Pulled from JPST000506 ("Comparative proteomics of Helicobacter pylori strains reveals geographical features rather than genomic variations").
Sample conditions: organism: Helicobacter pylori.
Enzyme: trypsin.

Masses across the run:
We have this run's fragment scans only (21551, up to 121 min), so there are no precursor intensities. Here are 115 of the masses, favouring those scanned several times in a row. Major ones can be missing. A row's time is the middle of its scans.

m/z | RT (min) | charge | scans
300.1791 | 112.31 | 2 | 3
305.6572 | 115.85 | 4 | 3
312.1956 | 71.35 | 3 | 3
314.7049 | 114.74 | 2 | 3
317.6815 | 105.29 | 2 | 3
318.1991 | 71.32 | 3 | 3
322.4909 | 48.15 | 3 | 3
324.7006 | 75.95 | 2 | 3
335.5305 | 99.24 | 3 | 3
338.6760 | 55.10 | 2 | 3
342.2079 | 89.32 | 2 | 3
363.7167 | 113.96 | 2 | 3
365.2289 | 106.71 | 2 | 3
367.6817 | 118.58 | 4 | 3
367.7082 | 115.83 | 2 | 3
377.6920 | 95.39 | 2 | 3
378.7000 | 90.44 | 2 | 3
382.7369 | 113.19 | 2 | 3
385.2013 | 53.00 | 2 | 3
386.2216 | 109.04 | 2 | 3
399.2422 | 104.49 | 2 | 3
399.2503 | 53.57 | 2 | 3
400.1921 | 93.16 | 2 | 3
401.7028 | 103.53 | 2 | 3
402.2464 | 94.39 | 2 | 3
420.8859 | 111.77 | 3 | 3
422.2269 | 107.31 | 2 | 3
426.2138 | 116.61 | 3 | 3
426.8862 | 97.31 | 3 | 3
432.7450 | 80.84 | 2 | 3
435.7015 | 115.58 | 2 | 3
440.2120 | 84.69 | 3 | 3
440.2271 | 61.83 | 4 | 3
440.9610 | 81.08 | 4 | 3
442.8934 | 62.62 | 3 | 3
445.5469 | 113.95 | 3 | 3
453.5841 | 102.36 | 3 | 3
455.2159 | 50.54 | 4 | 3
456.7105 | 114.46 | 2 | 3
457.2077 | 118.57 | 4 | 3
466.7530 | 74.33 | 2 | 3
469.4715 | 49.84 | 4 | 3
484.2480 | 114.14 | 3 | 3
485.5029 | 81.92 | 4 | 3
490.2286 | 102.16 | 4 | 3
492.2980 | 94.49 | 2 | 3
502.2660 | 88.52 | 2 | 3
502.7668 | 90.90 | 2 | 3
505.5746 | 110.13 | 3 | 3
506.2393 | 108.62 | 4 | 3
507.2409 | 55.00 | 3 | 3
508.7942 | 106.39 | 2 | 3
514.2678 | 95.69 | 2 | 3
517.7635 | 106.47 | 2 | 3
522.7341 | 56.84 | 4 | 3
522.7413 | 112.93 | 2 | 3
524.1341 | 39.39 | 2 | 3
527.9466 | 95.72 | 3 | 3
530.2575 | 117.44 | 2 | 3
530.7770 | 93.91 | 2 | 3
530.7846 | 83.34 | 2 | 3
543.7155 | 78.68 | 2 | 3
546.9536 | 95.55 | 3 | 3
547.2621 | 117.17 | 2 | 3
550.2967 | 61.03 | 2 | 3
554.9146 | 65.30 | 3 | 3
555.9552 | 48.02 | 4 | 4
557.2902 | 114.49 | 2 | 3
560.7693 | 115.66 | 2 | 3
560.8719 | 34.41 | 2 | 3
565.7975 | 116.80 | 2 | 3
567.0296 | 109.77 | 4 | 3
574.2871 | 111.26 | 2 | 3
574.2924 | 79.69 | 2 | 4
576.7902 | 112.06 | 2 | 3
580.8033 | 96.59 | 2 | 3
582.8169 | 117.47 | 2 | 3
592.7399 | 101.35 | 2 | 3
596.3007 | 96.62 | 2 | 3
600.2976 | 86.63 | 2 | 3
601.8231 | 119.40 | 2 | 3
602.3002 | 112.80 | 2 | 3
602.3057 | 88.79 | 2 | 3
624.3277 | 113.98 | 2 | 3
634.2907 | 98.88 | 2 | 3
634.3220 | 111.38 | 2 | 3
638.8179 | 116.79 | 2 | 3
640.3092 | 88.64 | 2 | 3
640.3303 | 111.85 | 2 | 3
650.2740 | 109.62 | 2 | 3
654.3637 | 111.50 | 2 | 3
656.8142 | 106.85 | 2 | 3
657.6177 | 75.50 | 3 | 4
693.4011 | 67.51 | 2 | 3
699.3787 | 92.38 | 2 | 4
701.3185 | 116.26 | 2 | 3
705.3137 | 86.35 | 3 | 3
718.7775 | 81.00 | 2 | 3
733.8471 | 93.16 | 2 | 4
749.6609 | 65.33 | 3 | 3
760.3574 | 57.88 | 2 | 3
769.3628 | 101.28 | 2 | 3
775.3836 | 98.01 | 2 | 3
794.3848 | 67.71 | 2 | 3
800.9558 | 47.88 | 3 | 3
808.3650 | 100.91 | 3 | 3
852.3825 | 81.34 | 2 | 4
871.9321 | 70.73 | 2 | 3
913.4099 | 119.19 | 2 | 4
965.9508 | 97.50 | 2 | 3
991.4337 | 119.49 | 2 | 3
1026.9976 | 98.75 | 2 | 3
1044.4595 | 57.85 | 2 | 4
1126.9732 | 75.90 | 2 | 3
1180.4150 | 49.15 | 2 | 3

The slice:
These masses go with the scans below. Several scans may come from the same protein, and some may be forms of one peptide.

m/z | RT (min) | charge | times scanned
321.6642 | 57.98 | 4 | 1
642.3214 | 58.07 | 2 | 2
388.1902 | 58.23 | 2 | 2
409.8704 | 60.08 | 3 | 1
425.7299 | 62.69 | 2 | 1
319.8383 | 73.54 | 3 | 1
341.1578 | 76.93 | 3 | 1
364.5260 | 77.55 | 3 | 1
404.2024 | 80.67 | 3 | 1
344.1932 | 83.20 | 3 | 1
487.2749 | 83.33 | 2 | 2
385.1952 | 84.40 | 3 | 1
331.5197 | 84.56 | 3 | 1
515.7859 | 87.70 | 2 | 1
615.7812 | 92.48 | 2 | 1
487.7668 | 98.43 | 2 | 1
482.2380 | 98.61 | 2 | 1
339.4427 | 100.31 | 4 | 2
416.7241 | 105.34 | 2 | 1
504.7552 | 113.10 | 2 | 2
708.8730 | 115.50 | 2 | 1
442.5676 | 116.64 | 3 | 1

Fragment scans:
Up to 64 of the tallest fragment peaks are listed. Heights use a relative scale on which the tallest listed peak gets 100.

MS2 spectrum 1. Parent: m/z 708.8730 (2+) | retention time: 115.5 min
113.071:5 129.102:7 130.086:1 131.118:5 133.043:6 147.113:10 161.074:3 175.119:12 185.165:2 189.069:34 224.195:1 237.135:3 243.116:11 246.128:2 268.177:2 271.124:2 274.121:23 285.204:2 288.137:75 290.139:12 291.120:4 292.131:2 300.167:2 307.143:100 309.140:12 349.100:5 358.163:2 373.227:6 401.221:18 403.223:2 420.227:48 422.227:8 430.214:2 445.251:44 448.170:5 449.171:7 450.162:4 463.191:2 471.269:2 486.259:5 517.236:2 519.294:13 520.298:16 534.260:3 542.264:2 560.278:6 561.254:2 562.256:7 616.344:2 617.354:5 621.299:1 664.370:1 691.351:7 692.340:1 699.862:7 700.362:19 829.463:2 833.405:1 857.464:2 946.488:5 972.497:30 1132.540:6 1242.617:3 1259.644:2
Best candidate: KRGEIC(+57.02)IN(+0.98)GAAAR
Confidence: 99%
Peak assignments:
420.23: b7-H2O++
445.25: y5
972.50: b8
700.36: p-NH3++
175.12: y1
699.86: p-H2O++
1132.54: y11
133.04: immonium C(cam)
560.28: y6
946.49: y9
1242.62: b12
285.20: b2
857.46: b7
542.26: b10-NH3++
471.27: b4
268.18: b2-NH3
300.17: y3-NH3
833.41: y8

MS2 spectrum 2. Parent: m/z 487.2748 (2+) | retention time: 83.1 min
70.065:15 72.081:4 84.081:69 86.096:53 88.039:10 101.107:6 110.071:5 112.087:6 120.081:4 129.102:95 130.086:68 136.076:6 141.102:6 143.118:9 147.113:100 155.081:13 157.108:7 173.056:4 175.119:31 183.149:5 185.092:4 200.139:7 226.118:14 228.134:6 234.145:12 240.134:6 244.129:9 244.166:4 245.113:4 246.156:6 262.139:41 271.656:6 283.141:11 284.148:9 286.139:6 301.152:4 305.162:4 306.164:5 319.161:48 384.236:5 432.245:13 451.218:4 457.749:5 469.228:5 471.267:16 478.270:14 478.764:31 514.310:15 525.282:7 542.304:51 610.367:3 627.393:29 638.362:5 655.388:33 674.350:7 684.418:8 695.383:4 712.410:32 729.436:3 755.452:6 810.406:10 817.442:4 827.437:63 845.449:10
Best candidate: RLNSALGDK
Confidence: 99%
Peak assignments:
147.11: y1
129.10: y1-H2O
84.08: immonium K-NH3
130.09: y1-NH3
827.44: b8
86.10: immonium L/I
542.30: b5
319.16: y3
262.14: y2
655.39: b6
712.41: b7
478.76: p-NH3++
627.39: a6
471.27: b4
514.31: a5
478.27: p-H2O++
432.25: y4
88.04: immonium D
810.41: b8-NH3
244.13: y2-H2O
684.42: a7
525.28: b5-NH3
200.14: LN-CO internal
228.13: LN internal
271.66: b5++
286.14: LGD internal
112.09: immonium R-NH3
101.11: immonium K
638.36: b6-NH3
384.24: b3
245.11: y2-NH3
695.38: b7-NH3
817.44: y8
301.15: y3-H2O
173.06: GD internal

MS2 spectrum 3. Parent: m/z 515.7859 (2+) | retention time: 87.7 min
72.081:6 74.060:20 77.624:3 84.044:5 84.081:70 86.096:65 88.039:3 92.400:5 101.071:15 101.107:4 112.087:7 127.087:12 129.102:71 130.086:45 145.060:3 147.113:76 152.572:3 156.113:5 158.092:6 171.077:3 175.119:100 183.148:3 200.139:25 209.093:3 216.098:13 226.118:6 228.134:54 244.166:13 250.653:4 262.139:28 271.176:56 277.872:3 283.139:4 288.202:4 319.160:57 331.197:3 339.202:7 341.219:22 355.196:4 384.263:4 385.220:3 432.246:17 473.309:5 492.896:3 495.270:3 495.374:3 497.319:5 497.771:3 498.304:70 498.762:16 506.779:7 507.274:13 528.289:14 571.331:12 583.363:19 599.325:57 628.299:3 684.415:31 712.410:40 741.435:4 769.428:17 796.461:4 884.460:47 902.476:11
Best candidate: (+57.02)-RLNSALGDK
Confidence: 50%
Lower-ranked matches: something else (confidence 50%)
Peak assignments:
147.11: y1
129.10: y1-H2O
84.08: immonium K-NH3
86.10: immonium L/I
599.33: b5
319.16: y3
884.46: b8
130.09: y1-NH3
712.41: b6
684.42: a6
262.14: y2
769.43: b7
432.25: y4
528.29: b4
507.27: p-NH3++
571.33: a5
112.09: immonium R-NH3
506.78: p-H2O++
741.44: a7
101.11: immonium K
385.22: b7++
88.04: immonium D

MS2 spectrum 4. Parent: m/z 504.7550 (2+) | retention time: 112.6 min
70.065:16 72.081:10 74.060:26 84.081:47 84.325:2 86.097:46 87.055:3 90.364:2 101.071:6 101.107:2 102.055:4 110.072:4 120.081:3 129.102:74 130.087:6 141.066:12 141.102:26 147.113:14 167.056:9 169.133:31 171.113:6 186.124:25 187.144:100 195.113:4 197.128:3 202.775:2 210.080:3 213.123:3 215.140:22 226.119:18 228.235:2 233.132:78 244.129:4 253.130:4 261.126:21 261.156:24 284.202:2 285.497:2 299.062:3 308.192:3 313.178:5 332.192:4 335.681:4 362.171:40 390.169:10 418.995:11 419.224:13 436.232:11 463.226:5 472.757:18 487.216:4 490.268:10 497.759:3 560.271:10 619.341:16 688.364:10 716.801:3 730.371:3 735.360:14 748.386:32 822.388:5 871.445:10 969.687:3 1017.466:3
Best candidate: M(+15.99)IESLSANK
Confidence: 95%
Peak assignments:
233.13: a2
129.10: y1-H2O
84.08: immonium K-NH3
86.10: immonium L/I
362.17: a3
748.39: y7
261.16: y2
261.13: b2
472.76: p-CH4SO++
619.34: y6
147.11: y1
419.22: y4
390.17: b3
130.09: y1-NH3
332.19: y3
102.06: immonium E
244.13: y2-NH3
197.13: b2-CH4SO
730.37: y7-H2O
87.06: immonium N
101.11: immonium K

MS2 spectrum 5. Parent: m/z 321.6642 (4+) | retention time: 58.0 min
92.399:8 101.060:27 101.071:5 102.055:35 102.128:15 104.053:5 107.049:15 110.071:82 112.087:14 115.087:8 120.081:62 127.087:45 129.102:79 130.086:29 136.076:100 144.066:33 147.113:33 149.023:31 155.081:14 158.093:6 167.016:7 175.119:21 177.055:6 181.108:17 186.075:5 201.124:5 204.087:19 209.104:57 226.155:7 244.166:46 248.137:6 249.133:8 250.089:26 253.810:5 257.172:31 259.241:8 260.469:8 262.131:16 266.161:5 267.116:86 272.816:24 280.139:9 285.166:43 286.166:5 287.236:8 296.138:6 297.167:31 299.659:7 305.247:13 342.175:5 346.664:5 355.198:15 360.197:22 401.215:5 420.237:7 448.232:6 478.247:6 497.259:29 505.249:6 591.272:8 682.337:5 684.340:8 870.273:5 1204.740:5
Best candidate: (+57.02)-RAYGPGQHGQR
Confidence: 65%
Lower-ranked matches: something else (confidence 35%)
Peak assignments:
136.08: immonium Y
110.07: immonium H
285.17: b2
257.17: a2
497.26: y4
360.20: y3
175.12: y1
112.09: immonium R-NH3
260.47: y7+++
249.13: y4++
420.24: a3
158.09: y1-NH3
505.25: b4
448.23: b3
682.34: y6
101.07: immonium Q

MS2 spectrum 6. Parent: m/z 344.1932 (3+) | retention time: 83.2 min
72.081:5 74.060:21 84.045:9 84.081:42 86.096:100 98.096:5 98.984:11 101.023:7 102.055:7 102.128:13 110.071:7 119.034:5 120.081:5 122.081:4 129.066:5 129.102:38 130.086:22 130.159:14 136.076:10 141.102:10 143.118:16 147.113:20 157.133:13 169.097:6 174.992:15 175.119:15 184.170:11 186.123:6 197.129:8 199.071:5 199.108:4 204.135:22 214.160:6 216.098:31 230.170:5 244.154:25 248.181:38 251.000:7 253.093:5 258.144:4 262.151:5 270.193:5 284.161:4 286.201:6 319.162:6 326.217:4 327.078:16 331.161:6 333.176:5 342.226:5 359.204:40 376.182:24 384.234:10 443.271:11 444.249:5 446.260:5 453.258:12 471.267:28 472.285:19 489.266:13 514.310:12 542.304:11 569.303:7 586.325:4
Compared with scan 2, this peptide measures about 57.02 Da heavier. Shared peaks include scan 2's b3, b4, b5 and y1. Shifted by that mass: that scan's y2 to 319.16, y3 to 376.18, y4 to 489.27.
Best candidate: RLNSALGD(+57.02)K
Confidence: 90%
Peak assignments:
86.10: immonium L/I
84.08: immonium K-NH3
129.10: y1-H2O
471.27: b4
376.18: y3
130.09: y1-NH3
74.06: y1++
147.11: y1
489.27: y4
514.31: a5
453.26: b4-H2O
443.27: a4
542.30: b5
384.23: b3
319.16: y2
270.19: b2

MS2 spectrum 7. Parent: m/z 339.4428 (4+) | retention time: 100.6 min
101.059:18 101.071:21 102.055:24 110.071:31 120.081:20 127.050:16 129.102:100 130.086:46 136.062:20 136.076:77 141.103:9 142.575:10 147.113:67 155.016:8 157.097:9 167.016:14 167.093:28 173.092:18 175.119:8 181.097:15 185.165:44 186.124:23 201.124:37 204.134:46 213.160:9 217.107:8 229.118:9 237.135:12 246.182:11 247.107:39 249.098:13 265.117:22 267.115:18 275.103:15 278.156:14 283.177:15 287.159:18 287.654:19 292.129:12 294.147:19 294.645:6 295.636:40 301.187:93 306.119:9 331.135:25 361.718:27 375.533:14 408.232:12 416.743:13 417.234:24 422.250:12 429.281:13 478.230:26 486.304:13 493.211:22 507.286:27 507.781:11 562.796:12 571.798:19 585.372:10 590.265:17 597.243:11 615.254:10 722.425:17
Best candidate: IVEYQHVK(+57.02)PGK
Confidence: 65%
Lower-ranked matches: IVEYQH(+57.02)VKPGK (confidence 5%); something else (confidence 30%)
Peak assignments (top candidate):
129.10: y1-H2O
301.19: y3
136.08: immonium Y
147.11: y1
130.09: y1-NH3
204.13: y2
185.17: a2
110.07: immonium H
361.72: y6++
417.23: y7-NH3++
102.06: immonium E
186.12: y2-H2O
101.07: immonium Q
571.80: y9++
722.43: y6
283.18: y3-H2O
486.30: y4
422.25: HVK(+57.02) internal
562.80: y9-H2O++
585.37: y5
213.16: b2

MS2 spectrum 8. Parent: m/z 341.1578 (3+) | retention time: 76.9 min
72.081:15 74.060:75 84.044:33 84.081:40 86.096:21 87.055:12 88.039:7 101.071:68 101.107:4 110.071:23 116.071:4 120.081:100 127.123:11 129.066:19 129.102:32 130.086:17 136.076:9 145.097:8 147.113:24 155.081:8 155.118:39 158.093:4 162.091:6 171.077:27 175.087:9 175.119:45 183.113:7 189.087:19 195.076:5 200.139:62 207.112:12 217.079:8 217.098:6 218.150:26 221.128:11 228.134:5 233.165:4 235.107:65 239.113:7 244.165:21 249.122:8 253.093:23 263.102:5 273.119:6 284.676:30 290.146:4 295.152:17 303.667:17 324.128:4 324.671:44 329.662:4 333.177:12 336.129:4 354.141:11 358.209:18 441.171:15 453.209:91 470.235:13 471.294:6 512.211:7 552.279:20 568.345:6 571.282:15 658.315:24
Best candidate: TDFSTHDAK
Confidence: 99%
Peak assignments:
120.08: immonium F
453.21: y4-NH3
74.06: y1++
200.14: y2-H2O
84.08: immonium K-NH3
129.10: y1-H2O
218.15: y2
658.32: y6
147.11: y1
110.07: immonium H
189.09: a2
130.09: y1-NH3
441.17: STHD internal
571.28: y5
470.24: y4
333.18: y3
354.14: THD internal
217.08: b2
88.04: immonium D
329.66: y6++
336.13: THD-H2O internal
324.13: HDA internal
101.11: immonium K

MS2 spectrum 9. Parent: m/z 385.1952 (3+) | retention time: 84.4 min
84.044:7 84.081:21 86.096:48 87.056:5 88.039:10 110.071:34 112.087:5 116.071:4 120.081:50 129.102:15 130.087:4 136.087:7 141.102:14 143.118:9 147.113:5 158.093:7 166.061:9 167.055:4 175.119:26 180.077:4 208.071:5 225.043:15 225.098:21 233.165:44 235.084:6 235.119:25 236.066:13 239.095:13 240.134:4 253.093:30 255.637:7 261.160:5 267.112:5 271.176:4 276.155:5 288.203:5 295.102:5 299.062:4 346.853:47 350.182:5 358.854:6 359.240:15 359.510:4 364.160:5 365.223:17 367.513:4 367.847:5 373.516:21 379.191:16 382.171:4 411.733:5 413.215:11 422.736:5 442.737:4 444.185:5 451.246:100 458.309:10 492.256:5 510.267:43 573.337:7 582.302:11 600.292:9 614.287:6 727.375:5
Best candidate: DHGDRDVALR
Confidence: 99%
Peak assignments:
451.25: y8++
86.10: immonium L/I
346.85: y9+++
110.07: immonium H
253.09: b2
175.12: y1
225.10: a2
365.22: y6++
379.19: p-H2O+++
359.24: y3
88.04: a1
458.31: y4
573.34: y5
158.09: y1-NH3
235.08: b2-H2O
422.74: y7++
112.09: immonium R-NH3
444.19: GDRD internal
288.20: y2
442.74: y8-NH3++
271.18: y2-NH3

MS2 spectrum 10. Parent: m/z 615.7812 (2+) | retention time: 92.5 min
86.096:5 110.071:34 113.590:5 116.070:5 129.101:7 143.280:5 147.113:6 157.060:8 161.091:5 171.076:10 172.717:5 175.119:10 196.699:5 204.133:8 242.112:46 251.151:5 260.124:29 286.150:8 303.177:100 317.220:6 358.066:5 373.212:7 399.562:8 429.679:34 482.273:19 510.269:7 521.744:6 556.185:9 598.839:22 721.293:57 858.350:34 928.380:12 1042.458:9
Best candidate: STALHGDMDQR
Confidence: 99%
Peak assignments:
303.18: y2
721.29: y6
242.11: b3-H2O
110.07: immonium H
858.35: y7
429.68: y7++
260.12: b3
482.27: a5
928.38: b9
175.12: y1
171.08: b2-H2O
286.15: y2-NH3
510.27: b5
373.21: b4
521.74: y9++
161.09: a2
86.10: immonium L/I
251.15: LH internal

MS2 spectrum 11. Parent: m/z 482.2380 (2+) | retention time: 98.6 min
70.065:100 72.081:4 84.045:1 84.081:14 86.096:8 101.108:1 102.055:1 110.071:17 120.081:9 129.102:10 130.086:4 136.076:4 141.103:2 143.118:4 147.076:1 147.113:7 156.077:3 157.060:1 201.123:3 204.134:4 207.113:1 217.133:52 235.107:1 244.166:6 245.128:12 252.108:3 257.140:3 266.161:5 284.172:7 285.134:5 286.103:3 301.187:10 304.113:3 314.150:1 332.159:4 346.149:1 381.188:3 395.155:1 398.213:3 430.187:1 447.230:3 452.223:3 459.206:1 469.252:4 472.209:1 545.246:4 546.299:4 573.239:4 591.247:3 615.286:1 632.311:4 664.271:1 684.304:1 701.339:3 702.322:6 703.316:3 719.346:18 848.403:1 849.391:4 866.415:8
Best candidate: PFSYANHK
Confidence: 99%
Peak assignments:
70.07: immonium P
217.13: a2
719.35: y6
110.07: immonium H
84.08: immonium K-NH3
245.13: b2
129.10: y1-H2O
120.08: immonium F
866.42: y7
147.11: y1
284.17: y2
702.32: y6-NH3
266.16: y2-H2O
632.31: y5
130.09: y1-NH3
136.08: immonium Y
332.16: b3
849.39: y7-NH3
469.25: y4
252.11: NH internal
452.22: y4-NH3
381.19: y3-NH3
398.21: y3
701.34: y6-H2O
314.15: b3-H2O
235.11: FS internal
848.40: y7-H2O
615.29: y5-NH3
101.11: immonium K
207.11: FS-CO internal

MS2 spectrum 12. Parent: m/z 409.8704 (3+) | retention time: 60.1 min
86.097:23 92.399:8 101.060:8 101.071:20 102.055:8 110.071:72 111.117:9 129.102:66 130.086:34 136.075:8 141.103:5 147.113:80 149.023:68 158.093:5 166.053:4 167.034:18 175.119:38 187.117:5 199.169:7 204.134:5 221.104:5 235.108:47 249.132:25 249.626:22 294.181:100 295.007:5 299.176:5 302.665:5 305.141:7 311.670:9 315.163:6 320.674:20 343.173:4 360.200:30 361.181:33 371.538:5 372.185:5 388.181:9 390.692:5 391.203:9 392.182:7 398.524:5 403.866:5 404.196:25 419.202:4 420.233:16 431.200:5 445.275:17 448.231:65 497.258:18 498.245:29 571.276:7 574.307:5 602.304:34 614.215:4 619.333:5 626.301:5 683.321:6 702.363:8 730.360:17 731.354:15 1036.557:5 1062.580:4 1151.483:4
Best candidate: RAYGPGQ(+0.98)HGQR
Confidence: 75%
Lower-ranked matches: RAYGPGQHGQ(+0.98)R (confidence 20%)
Peak assignments (top candidate):
110.07: immonium H
448.23: b4
175.12: y1
602.30: b6
360.20: y3
404.20: p-NH3+++
249.13: y4++
101.07: immonium Q
497.26: y4
420.23: a4
731.35: b7
136.08: immonium Y
305.14: y5-NH3++
683.32: y6
574.31: a6
390.69: y7++
403.87: p-H2O+++
431.20: b4-NH3
158.09: y1-NH3
626.30: y5
343.17: y3-NH3
419.20: y8++

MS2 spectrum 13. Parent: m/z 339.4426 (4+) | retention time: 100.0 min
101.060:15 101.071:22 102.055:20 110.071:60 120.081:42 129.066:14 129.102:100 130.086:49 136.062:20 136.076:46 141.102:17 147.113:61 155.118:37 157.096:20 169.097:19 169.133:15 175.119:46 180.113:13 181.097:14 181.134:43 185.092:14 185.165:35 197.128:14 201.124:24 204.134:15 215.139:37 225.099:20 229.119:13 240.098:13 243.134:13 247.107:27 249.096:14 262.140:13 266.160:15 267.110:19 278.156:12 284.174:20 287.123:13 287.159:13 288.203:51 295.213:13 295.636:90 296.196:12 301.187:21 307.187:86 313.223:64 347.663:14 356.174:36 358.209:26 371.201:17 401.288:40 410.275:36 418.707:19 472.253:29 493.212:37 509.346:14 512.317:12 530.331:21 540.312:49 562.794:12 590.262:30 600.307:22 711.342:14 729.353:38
Best candidate: (+57.02)-IVEYQHVKPGK
Confidence: 30%
Lower-ranked matches: something else (confidence 70%)
Peak assignments:
129.10: y1-H2O
147.11: y1
110.07: immonium H
130.09: y1-NH3
136.08: immonium Y
101.07: immonium Q
301.19: y3
102.06: immonium E
204.13: y2

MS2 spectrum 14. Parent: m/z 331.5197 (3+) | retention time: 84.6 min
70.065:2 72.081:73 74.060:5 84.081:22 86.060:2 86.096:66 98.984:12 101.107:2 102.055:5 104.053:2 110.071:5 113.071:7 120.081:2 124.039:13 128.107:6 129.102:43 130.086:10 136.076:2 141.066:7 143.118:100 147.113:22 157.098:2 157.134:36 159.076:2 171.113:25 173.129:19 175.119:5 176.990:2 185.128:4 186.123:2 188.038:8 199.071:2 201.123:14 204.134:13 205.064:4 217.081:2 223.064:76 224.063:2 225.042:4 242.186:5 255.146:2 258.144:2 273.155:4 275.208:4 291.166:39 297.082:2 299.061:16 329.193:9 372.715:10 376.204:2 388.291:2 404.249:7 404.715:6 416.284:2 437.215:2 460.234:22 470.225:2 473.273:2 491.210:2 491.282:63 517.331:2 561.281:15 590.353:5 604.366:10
Best candidate: AIGM(+15.99)SELKK
Confidence: 99%
Peak assignments:
86.10: immonium L/I
129.10: y1-H2O
157.13: a2
147.11: y1
84.08: immonium K-NH3
372.72: y7-CH4SO++
130.09: y1-NH3
604.37: y5
404.72: y7++
102.06: immonium E
74.06: y1++
185.13: b2
275.21: y2
104.05: immonium M
388.29: y3
101.11: immonium K
376.20: y6++
517.33: y4

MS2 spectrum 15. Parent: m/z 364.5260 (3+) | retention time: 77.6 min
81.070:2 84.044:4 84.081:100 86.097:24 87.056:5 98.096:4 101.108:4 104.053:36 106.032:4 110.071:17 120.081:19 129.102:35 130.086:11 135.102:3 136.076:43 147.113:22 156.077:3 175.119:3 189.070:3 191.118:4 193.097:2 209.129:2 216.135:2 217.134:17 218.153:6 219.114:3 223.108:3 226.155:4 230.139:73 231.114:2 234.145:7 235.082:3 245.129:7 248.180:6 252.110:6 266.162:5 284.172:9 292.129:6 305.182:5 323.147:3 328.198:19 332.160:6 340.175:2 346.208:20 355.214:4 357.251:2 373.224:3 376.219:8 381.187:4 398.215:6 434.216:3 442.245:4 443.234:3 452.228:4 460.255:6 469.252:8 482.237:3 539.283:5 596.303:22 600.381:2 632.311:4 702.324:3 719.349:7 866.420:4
Compared with scan 11, the neutral mass is about 128.09 Da heavier. Recurring here: that scan's y1, y2, y3, y4, y5, y6 and y7. Moved by the same mass: that scan's b2 to 373.22 (b3 here), b3 to 460.26 (b4 here).
Best candidate: KPFSYANHK
Confidence: 99%
Peak assignments:
84.08: immonium K-NH3
136.08: immonium Y
129.10: y1-H2O
147.11: y1
120.08: immonium F
110.07: immonium H
130.09: y1-NH3
284.17: y2
469.25: y4
719.35: y6
460.26: b4
398.22: y3
332.16: PFS internal
87.06: immonium N
266.16: y2-H2O
866.42: y7
632.31: y5
442.25: b4-H2O
226.16: b2
452.23: y4-NH3
355.21: b3-H2O
381.19: y3-NH3
101.11: a1
373.22: b3
702.32: y6-NH3
482.24: y8++
443.23: b4-NH3
323.15: ANH internal
209.13: b2-NH3

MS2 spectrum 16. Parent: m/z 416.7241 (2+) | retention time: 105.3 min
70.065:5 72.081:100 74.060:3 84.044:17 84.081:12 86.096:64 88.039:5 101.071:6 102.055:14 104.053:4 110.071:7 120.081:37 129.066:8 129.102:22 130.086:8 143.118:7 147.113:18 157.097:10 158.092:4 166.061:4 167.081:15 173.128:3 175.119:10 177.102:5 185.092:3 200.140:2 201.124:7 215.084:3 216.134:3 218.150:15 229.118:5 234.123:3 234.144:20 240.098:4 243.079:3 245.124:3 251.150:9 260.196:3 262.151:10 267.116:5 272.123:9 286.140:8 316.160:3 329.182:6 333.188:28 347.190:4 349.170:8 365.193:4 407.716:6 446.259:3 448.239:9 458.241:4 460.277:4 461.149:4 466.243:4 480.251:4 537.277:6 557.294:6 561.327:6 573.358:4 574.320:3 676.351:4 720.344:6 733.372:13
Best candidate: VGDIVDSK
Confidence: 99%
Peak assignments:
72.08: immonium V
86.10: immonium L/I
129.10: a2
234.14: y2
147.11: y1
733.37: y7
84.08: immonium K-NH3
157.10: b2
448.24: y4
272.12: b3
130.09: y1-NH3
349.17: y3
286.14: GDI internal
201.12: DI-CO internal
407.72: p-H2O++
561.33: y5
88.04: immonium D
229.12: DI internal
676.35: y6
216.13: y2-H2O
Likely also present: IHNTEDGFASR, charge 3, m/z 416.20; its peaks: y1 175.12, b2 251.15, y2 262.15, y3 333.19, b3 365.19, b4 466.24, y5 537.28

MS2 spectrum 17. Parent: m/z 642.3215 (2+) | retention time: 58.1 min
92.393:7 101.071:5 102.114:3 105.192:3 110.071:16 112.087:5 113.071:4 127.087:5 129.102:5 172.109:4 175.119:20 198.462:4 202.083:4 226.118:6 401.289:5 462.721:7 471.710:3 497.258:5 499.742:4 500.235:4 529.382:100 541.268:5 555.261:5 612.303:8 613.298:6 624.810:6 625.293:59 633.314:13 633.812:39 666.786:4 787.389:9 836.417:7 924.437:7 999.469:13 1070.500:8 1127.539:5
Best candidate: (+57.02)-RAYGPGQHGQR
Confidence: 70%
Lower-ranked matches: something else (confidence 30%)
Peak assignments:
633.81: p-NH3++
175.12: y1
110.07: immonium H
633.31: p-H2O++
999.47: y9
787.39: b7
1070.50: y10
836.42: y8
462.72: b8++
924.44: b8
555.26: b10++
112.09: immonium R-NH3
101.07: immonium Q
497.26: y4
500.24: y9++

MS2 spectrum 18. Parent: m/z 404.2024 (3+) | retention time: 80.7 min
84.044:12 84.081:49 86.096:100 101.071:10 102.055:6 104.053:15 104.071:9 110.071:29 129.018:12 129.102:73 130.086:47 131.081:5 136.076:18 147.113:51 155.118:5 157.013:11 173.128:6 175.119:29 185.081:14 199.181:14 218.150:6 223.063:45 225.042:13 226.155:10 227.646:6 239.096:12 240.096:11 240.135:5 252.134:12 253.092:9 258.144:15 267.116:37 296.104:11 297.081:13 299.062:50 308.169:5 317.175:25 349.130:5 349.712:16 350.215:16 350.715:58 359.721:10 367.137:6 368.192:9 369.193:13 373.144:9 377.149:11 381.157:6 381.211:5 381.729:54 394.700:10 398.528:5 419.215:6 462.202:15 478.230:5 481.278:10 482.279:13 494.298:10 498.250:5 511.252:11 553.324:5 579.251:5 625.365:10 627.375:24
Best candidate: not identified

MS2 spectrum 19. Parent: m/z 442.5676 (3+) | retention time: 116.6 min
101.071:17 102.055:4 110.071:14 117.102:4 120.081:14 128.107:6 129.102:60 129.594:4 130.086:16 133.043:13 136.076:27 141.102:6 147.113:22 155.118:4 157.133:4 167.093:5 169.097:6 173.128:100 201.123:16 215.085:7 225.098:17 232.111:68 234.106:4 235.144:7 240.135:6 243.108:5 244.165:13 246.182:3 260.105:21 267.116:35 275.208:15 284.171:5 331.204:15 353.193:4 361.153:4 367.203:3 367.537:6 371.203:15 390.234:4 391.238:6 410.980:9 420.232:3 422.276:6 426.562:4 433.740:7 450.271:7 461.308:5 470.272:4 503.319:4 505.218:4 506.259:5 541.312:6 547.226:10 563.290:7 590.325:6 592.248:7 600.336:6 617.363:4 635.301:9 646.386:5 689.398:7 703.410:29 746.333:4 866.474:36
Best candidate: TVC(+57.02)VYGGQSVKK
Confidence: 99%
Peak assignments:
173.13: a2
129.10: y1-H2O
866.47: y8
703.41: y7
136.08: immonium Y
147.11: y1
101.07: immonium Q
130.09: y1-NH3
201.12: b2
275.21: y2
133.04: immonium C(cam)
563.29: y10++
433.74: y8++
461.31: y4
243.11: GGQ internal
646.39: y6
129.59: y2-NH3++
361.15: b3

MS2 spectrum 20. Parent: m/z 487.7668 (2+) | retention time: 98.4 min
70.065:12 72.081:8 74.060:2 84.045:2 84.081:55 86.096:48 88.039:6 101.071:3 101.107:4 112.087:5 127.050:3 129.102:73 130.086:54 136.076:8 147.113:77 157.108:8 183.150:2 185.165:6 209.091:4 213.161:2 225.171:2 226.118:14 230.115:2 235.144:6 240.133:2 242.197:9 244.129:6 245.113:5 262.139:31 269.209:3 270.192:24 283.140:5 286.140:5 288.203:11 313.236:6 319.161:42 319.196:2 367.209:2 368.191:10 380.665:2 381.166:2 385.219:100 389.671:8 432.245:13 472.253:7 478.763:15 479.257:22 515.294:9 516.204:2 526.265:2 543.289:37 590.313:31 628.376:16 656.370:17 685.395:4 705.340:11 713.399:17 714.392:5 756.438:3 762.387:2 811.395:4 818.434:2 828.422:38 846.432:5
Compared with scan 2, the neutral mass is about 0.98 Da heavier. Recurring here: that scan's y1, y2, y3 and y4. Moved by the same mass: that scan's b3 to 385.22, b4 to 472.25, b5 to 543.29, b6 to 656.37, b7 to 713.40.
Best candidate: RLN(+0.98)SALGDK
Confidence: 99%
Peak assignments:
385.22: b3
147.11: y1
129.10: y1-H2O
84.08: immonium K-NH3
130.09: y1-NH3
86.10: immonium L/I
319.16: y3
828.42: b8
543.29: b5
590.31: y6
262.14: y2
270.19: b2
479.26: p-NH3++
713.40: b7
656.37: b6
628.38: a6
478.76: p-H2O++
432.25: y4
705.34: y7
368.19: b3-NH3
242.20: a2
515.29: a5
472.25: b4
88.04: immonium D
244.13: y2-H2O
286.14: LGD internal
245.11: y2-NH3
112.09: immonium R-NH3
101.11: immonium K
685.40: a7
811.40: b8-NH3
526.27: b5-NH3
367.21: b3-H2O

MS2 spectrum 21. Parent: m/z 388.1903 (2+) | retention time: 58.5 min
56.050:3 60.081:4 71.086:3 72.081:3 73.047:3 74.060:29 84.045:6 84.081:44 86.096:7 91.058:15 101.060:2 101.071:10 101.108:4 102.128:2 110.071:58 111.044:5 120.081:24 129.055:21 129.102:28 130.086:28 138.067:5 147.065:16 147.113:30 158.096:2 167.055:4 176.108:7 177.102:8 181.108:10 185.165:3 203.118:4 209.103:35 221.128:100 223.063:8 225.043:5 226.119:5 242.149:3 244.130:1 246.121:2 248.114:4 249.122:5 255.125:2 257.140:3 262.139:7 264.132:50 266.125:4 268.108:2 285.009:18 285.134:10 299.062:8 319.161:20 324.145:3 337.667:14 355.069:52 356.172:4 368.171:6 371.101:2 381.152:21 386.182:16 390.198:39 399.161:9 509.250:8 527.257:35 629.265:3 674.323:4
Best candidate: TFHAGDK
Confidence: 99%
Peak assignments:
221.13: a2
110.07: immonium H
264.13: y5++
84.08: immonium K-NH3
390.20: y4
527.26: y5
209.10: HA internal
147.11: y1
74.06: a1
130.09: y1-NH3
129.10: y1-H2O
120.08: immonium F
381.15: HAGD internal
319.16: y3
386.18: b3
337.67: y6++
181.11: HA-CO internal
285.13: FH internal
509.25: y5-H2O
262.14: y2
368.17: b3-H2O
249.12: b2
674.32: y6
356.17: FHA internal
266.13: HAG internal
101.11: immonium K
629.27: b6
257.14: FH-CO internal
255.13: y5-H2O++
244.13: y2-H2O

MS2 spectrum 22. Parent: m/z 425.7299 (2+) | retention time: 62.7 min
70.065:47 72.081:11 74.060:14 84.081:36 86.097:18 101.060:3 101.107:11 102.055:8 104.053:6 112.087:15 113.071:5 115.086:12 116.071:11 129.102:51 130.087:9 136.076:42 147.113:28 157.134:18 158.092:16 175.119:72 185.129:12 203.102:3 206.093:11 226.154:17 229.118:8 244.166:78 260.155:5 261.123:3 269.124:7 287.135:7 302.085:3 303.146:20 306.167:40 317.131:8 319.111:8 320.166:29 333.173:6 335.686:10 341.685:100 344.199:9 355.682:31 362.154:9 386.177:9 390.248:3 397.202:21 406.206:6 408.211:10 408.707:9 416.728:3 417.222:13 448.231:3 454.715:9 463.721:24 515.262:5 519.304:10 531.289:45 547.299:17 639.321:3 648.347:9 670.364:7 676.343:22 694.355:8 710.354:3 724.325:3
Best candidate: YRGAVER
Confidence: 90%
Peak assignments:
175.12: y1
531.29: y5
136.08: immonium Y
676.34: b6
303.15: b2-NH3
547.30: b5
158.09: y1-NH3
112.09: immonium R-NH3
417.22: p-NH3++
72.08: immonium V
519.30: a5
335.69: y6-NH3++
648.35: a6
344.20: y6++
102.06: immonium E
287.14: y2-NH3
670.36: y6-NH3
448.23: b4
416.73: p-H2O++

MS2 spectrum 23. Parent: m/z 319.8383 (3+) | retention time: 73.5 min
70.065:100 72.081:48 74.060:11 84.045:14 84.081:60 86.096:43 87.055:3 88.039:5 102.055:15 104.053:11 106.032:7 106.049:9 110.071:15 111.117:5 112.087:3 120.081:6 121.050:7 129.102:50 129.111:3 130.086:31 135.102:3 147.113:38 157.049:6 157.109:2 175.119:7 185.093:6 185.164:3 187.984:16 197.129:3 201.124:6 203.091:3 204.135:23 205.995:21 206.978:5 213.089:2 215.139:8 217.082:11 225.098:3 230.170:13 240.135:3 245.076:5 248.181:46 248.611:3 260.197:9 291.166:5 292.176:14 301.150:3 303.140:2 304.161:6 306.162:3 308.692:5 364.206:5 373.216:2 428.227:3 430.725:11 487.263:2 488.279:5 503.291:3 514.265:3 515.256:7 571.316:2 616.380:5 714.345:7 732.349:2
Best candidate: PDELRAEK
Confidence: 90%
Peak assignments:
70.07: immonium P
84.08: immonium K-NH3
129.10: y1-H2O
86.10: immonium L/I
147.11: y1
130.09: y1-NH3
102.06: immonium E
84.05: immonium E-H2O
74.06: y1++
430.73: y7++
185.09: a2
616.38: y5
88.04: immonium D
308.69: y5++
364.21: y6-H2O++
503.29: y4
306.16: b5++
514.27: DELR internal
112.09: immonium R-NH3
213.09: b2
373.22: y6++

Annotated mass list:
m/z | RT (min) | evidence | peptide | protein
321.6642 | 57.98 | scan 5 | (+57.02)-RAYGPGQHGQR (uncertain) | rpsD, if the peptide is right
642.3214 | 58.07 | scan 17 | (+57.02)-RAYGPGQHGQR (uncertain) | rpsD, if the peptide is right
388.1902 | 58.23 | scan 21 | TFHAGDK | efp
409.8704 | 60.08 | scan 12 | RAYGPGQ(+0.98)HGQR (site uncertain) | rpsD
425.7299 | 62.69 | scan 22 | YRGAVER | rpsD
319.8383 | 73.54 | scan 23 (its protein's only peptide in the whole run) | PDELRAEK | rnpA (rests on one peptide)
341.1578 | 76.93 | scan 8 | TDFSTHDAK | bamA
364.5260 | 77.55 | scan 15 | KPFSYANHK | hisS
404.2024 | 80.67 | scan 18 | not assigned | -
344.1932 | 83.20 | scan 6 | RLNSALGD(+57.02)K | HP_1037
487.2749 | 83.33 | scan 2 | RLNSALGDK | HP_1037
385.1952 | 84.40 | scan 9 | DHGDRDVALR | hisS
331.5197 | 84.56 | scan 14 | AIGM(+15.99)SELKK | efp
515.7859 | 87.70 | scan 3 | (+57.02)-RLNSALGDK (only a guess) | HP_1037, if the peptide is right
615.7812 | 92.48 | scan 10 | STALHGDMDQR | rhpA
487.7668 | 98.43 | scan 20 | RLN(+0.98)SALGDK | HP_1037
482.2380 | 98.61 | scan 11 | PFSYANHK | hisS
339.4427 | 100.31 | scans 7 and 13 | IVEYQHVK(+57.02)PGK (uncertain) | efp, if the peptide is right
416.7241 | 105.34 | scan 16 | VGDIVDSK | bamA
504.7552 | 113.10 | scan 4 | M(+15.99)IESLSANK | bamA
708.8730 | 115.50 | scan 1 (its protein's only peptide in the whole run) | KRGEIC(+57.02)IN(+0.98)GAAAR | panD (rests on one peptide)
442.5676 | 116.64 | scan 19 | TVC(+57.02)VYGGQSVKK | rhpA

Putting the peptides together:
- Scans 4, 8 and 16: 3 peptides of Outer membrane protein assembly factor BamA (bamA, O25369). These scans cover residues 96-103, 236-244 and 293-301 of its 916 residues.
- Scans 9, 11 and 15: 3 peptides of Histidine--tRNA ligase (hisS, Q9ZK27). These scans cover residues 68-77 and 386-394 of its 442 residues.
- Scans 10 and 19: 2 peptides of DEAD-box ATP-dependent RNA helicase RhpA (rhpA, O25029). These scans cover residues 118-129 and 284-294 of its 492 residues.
- Scans 12 and 22: 2 peptides of Small ribosomal subunit protein uS4 (rpsD, P56011). These scans cover residues 4-10 and 36-46 of its 208 residues. Scans 5 and 17 may belong here too.
- Scans 14 and 21: 2 peptides of Elongation factor P (efp, P56004). These scans cover residues 2-10 and 54-60 of its 187 residues. Scans 7 and 13 may belong here too.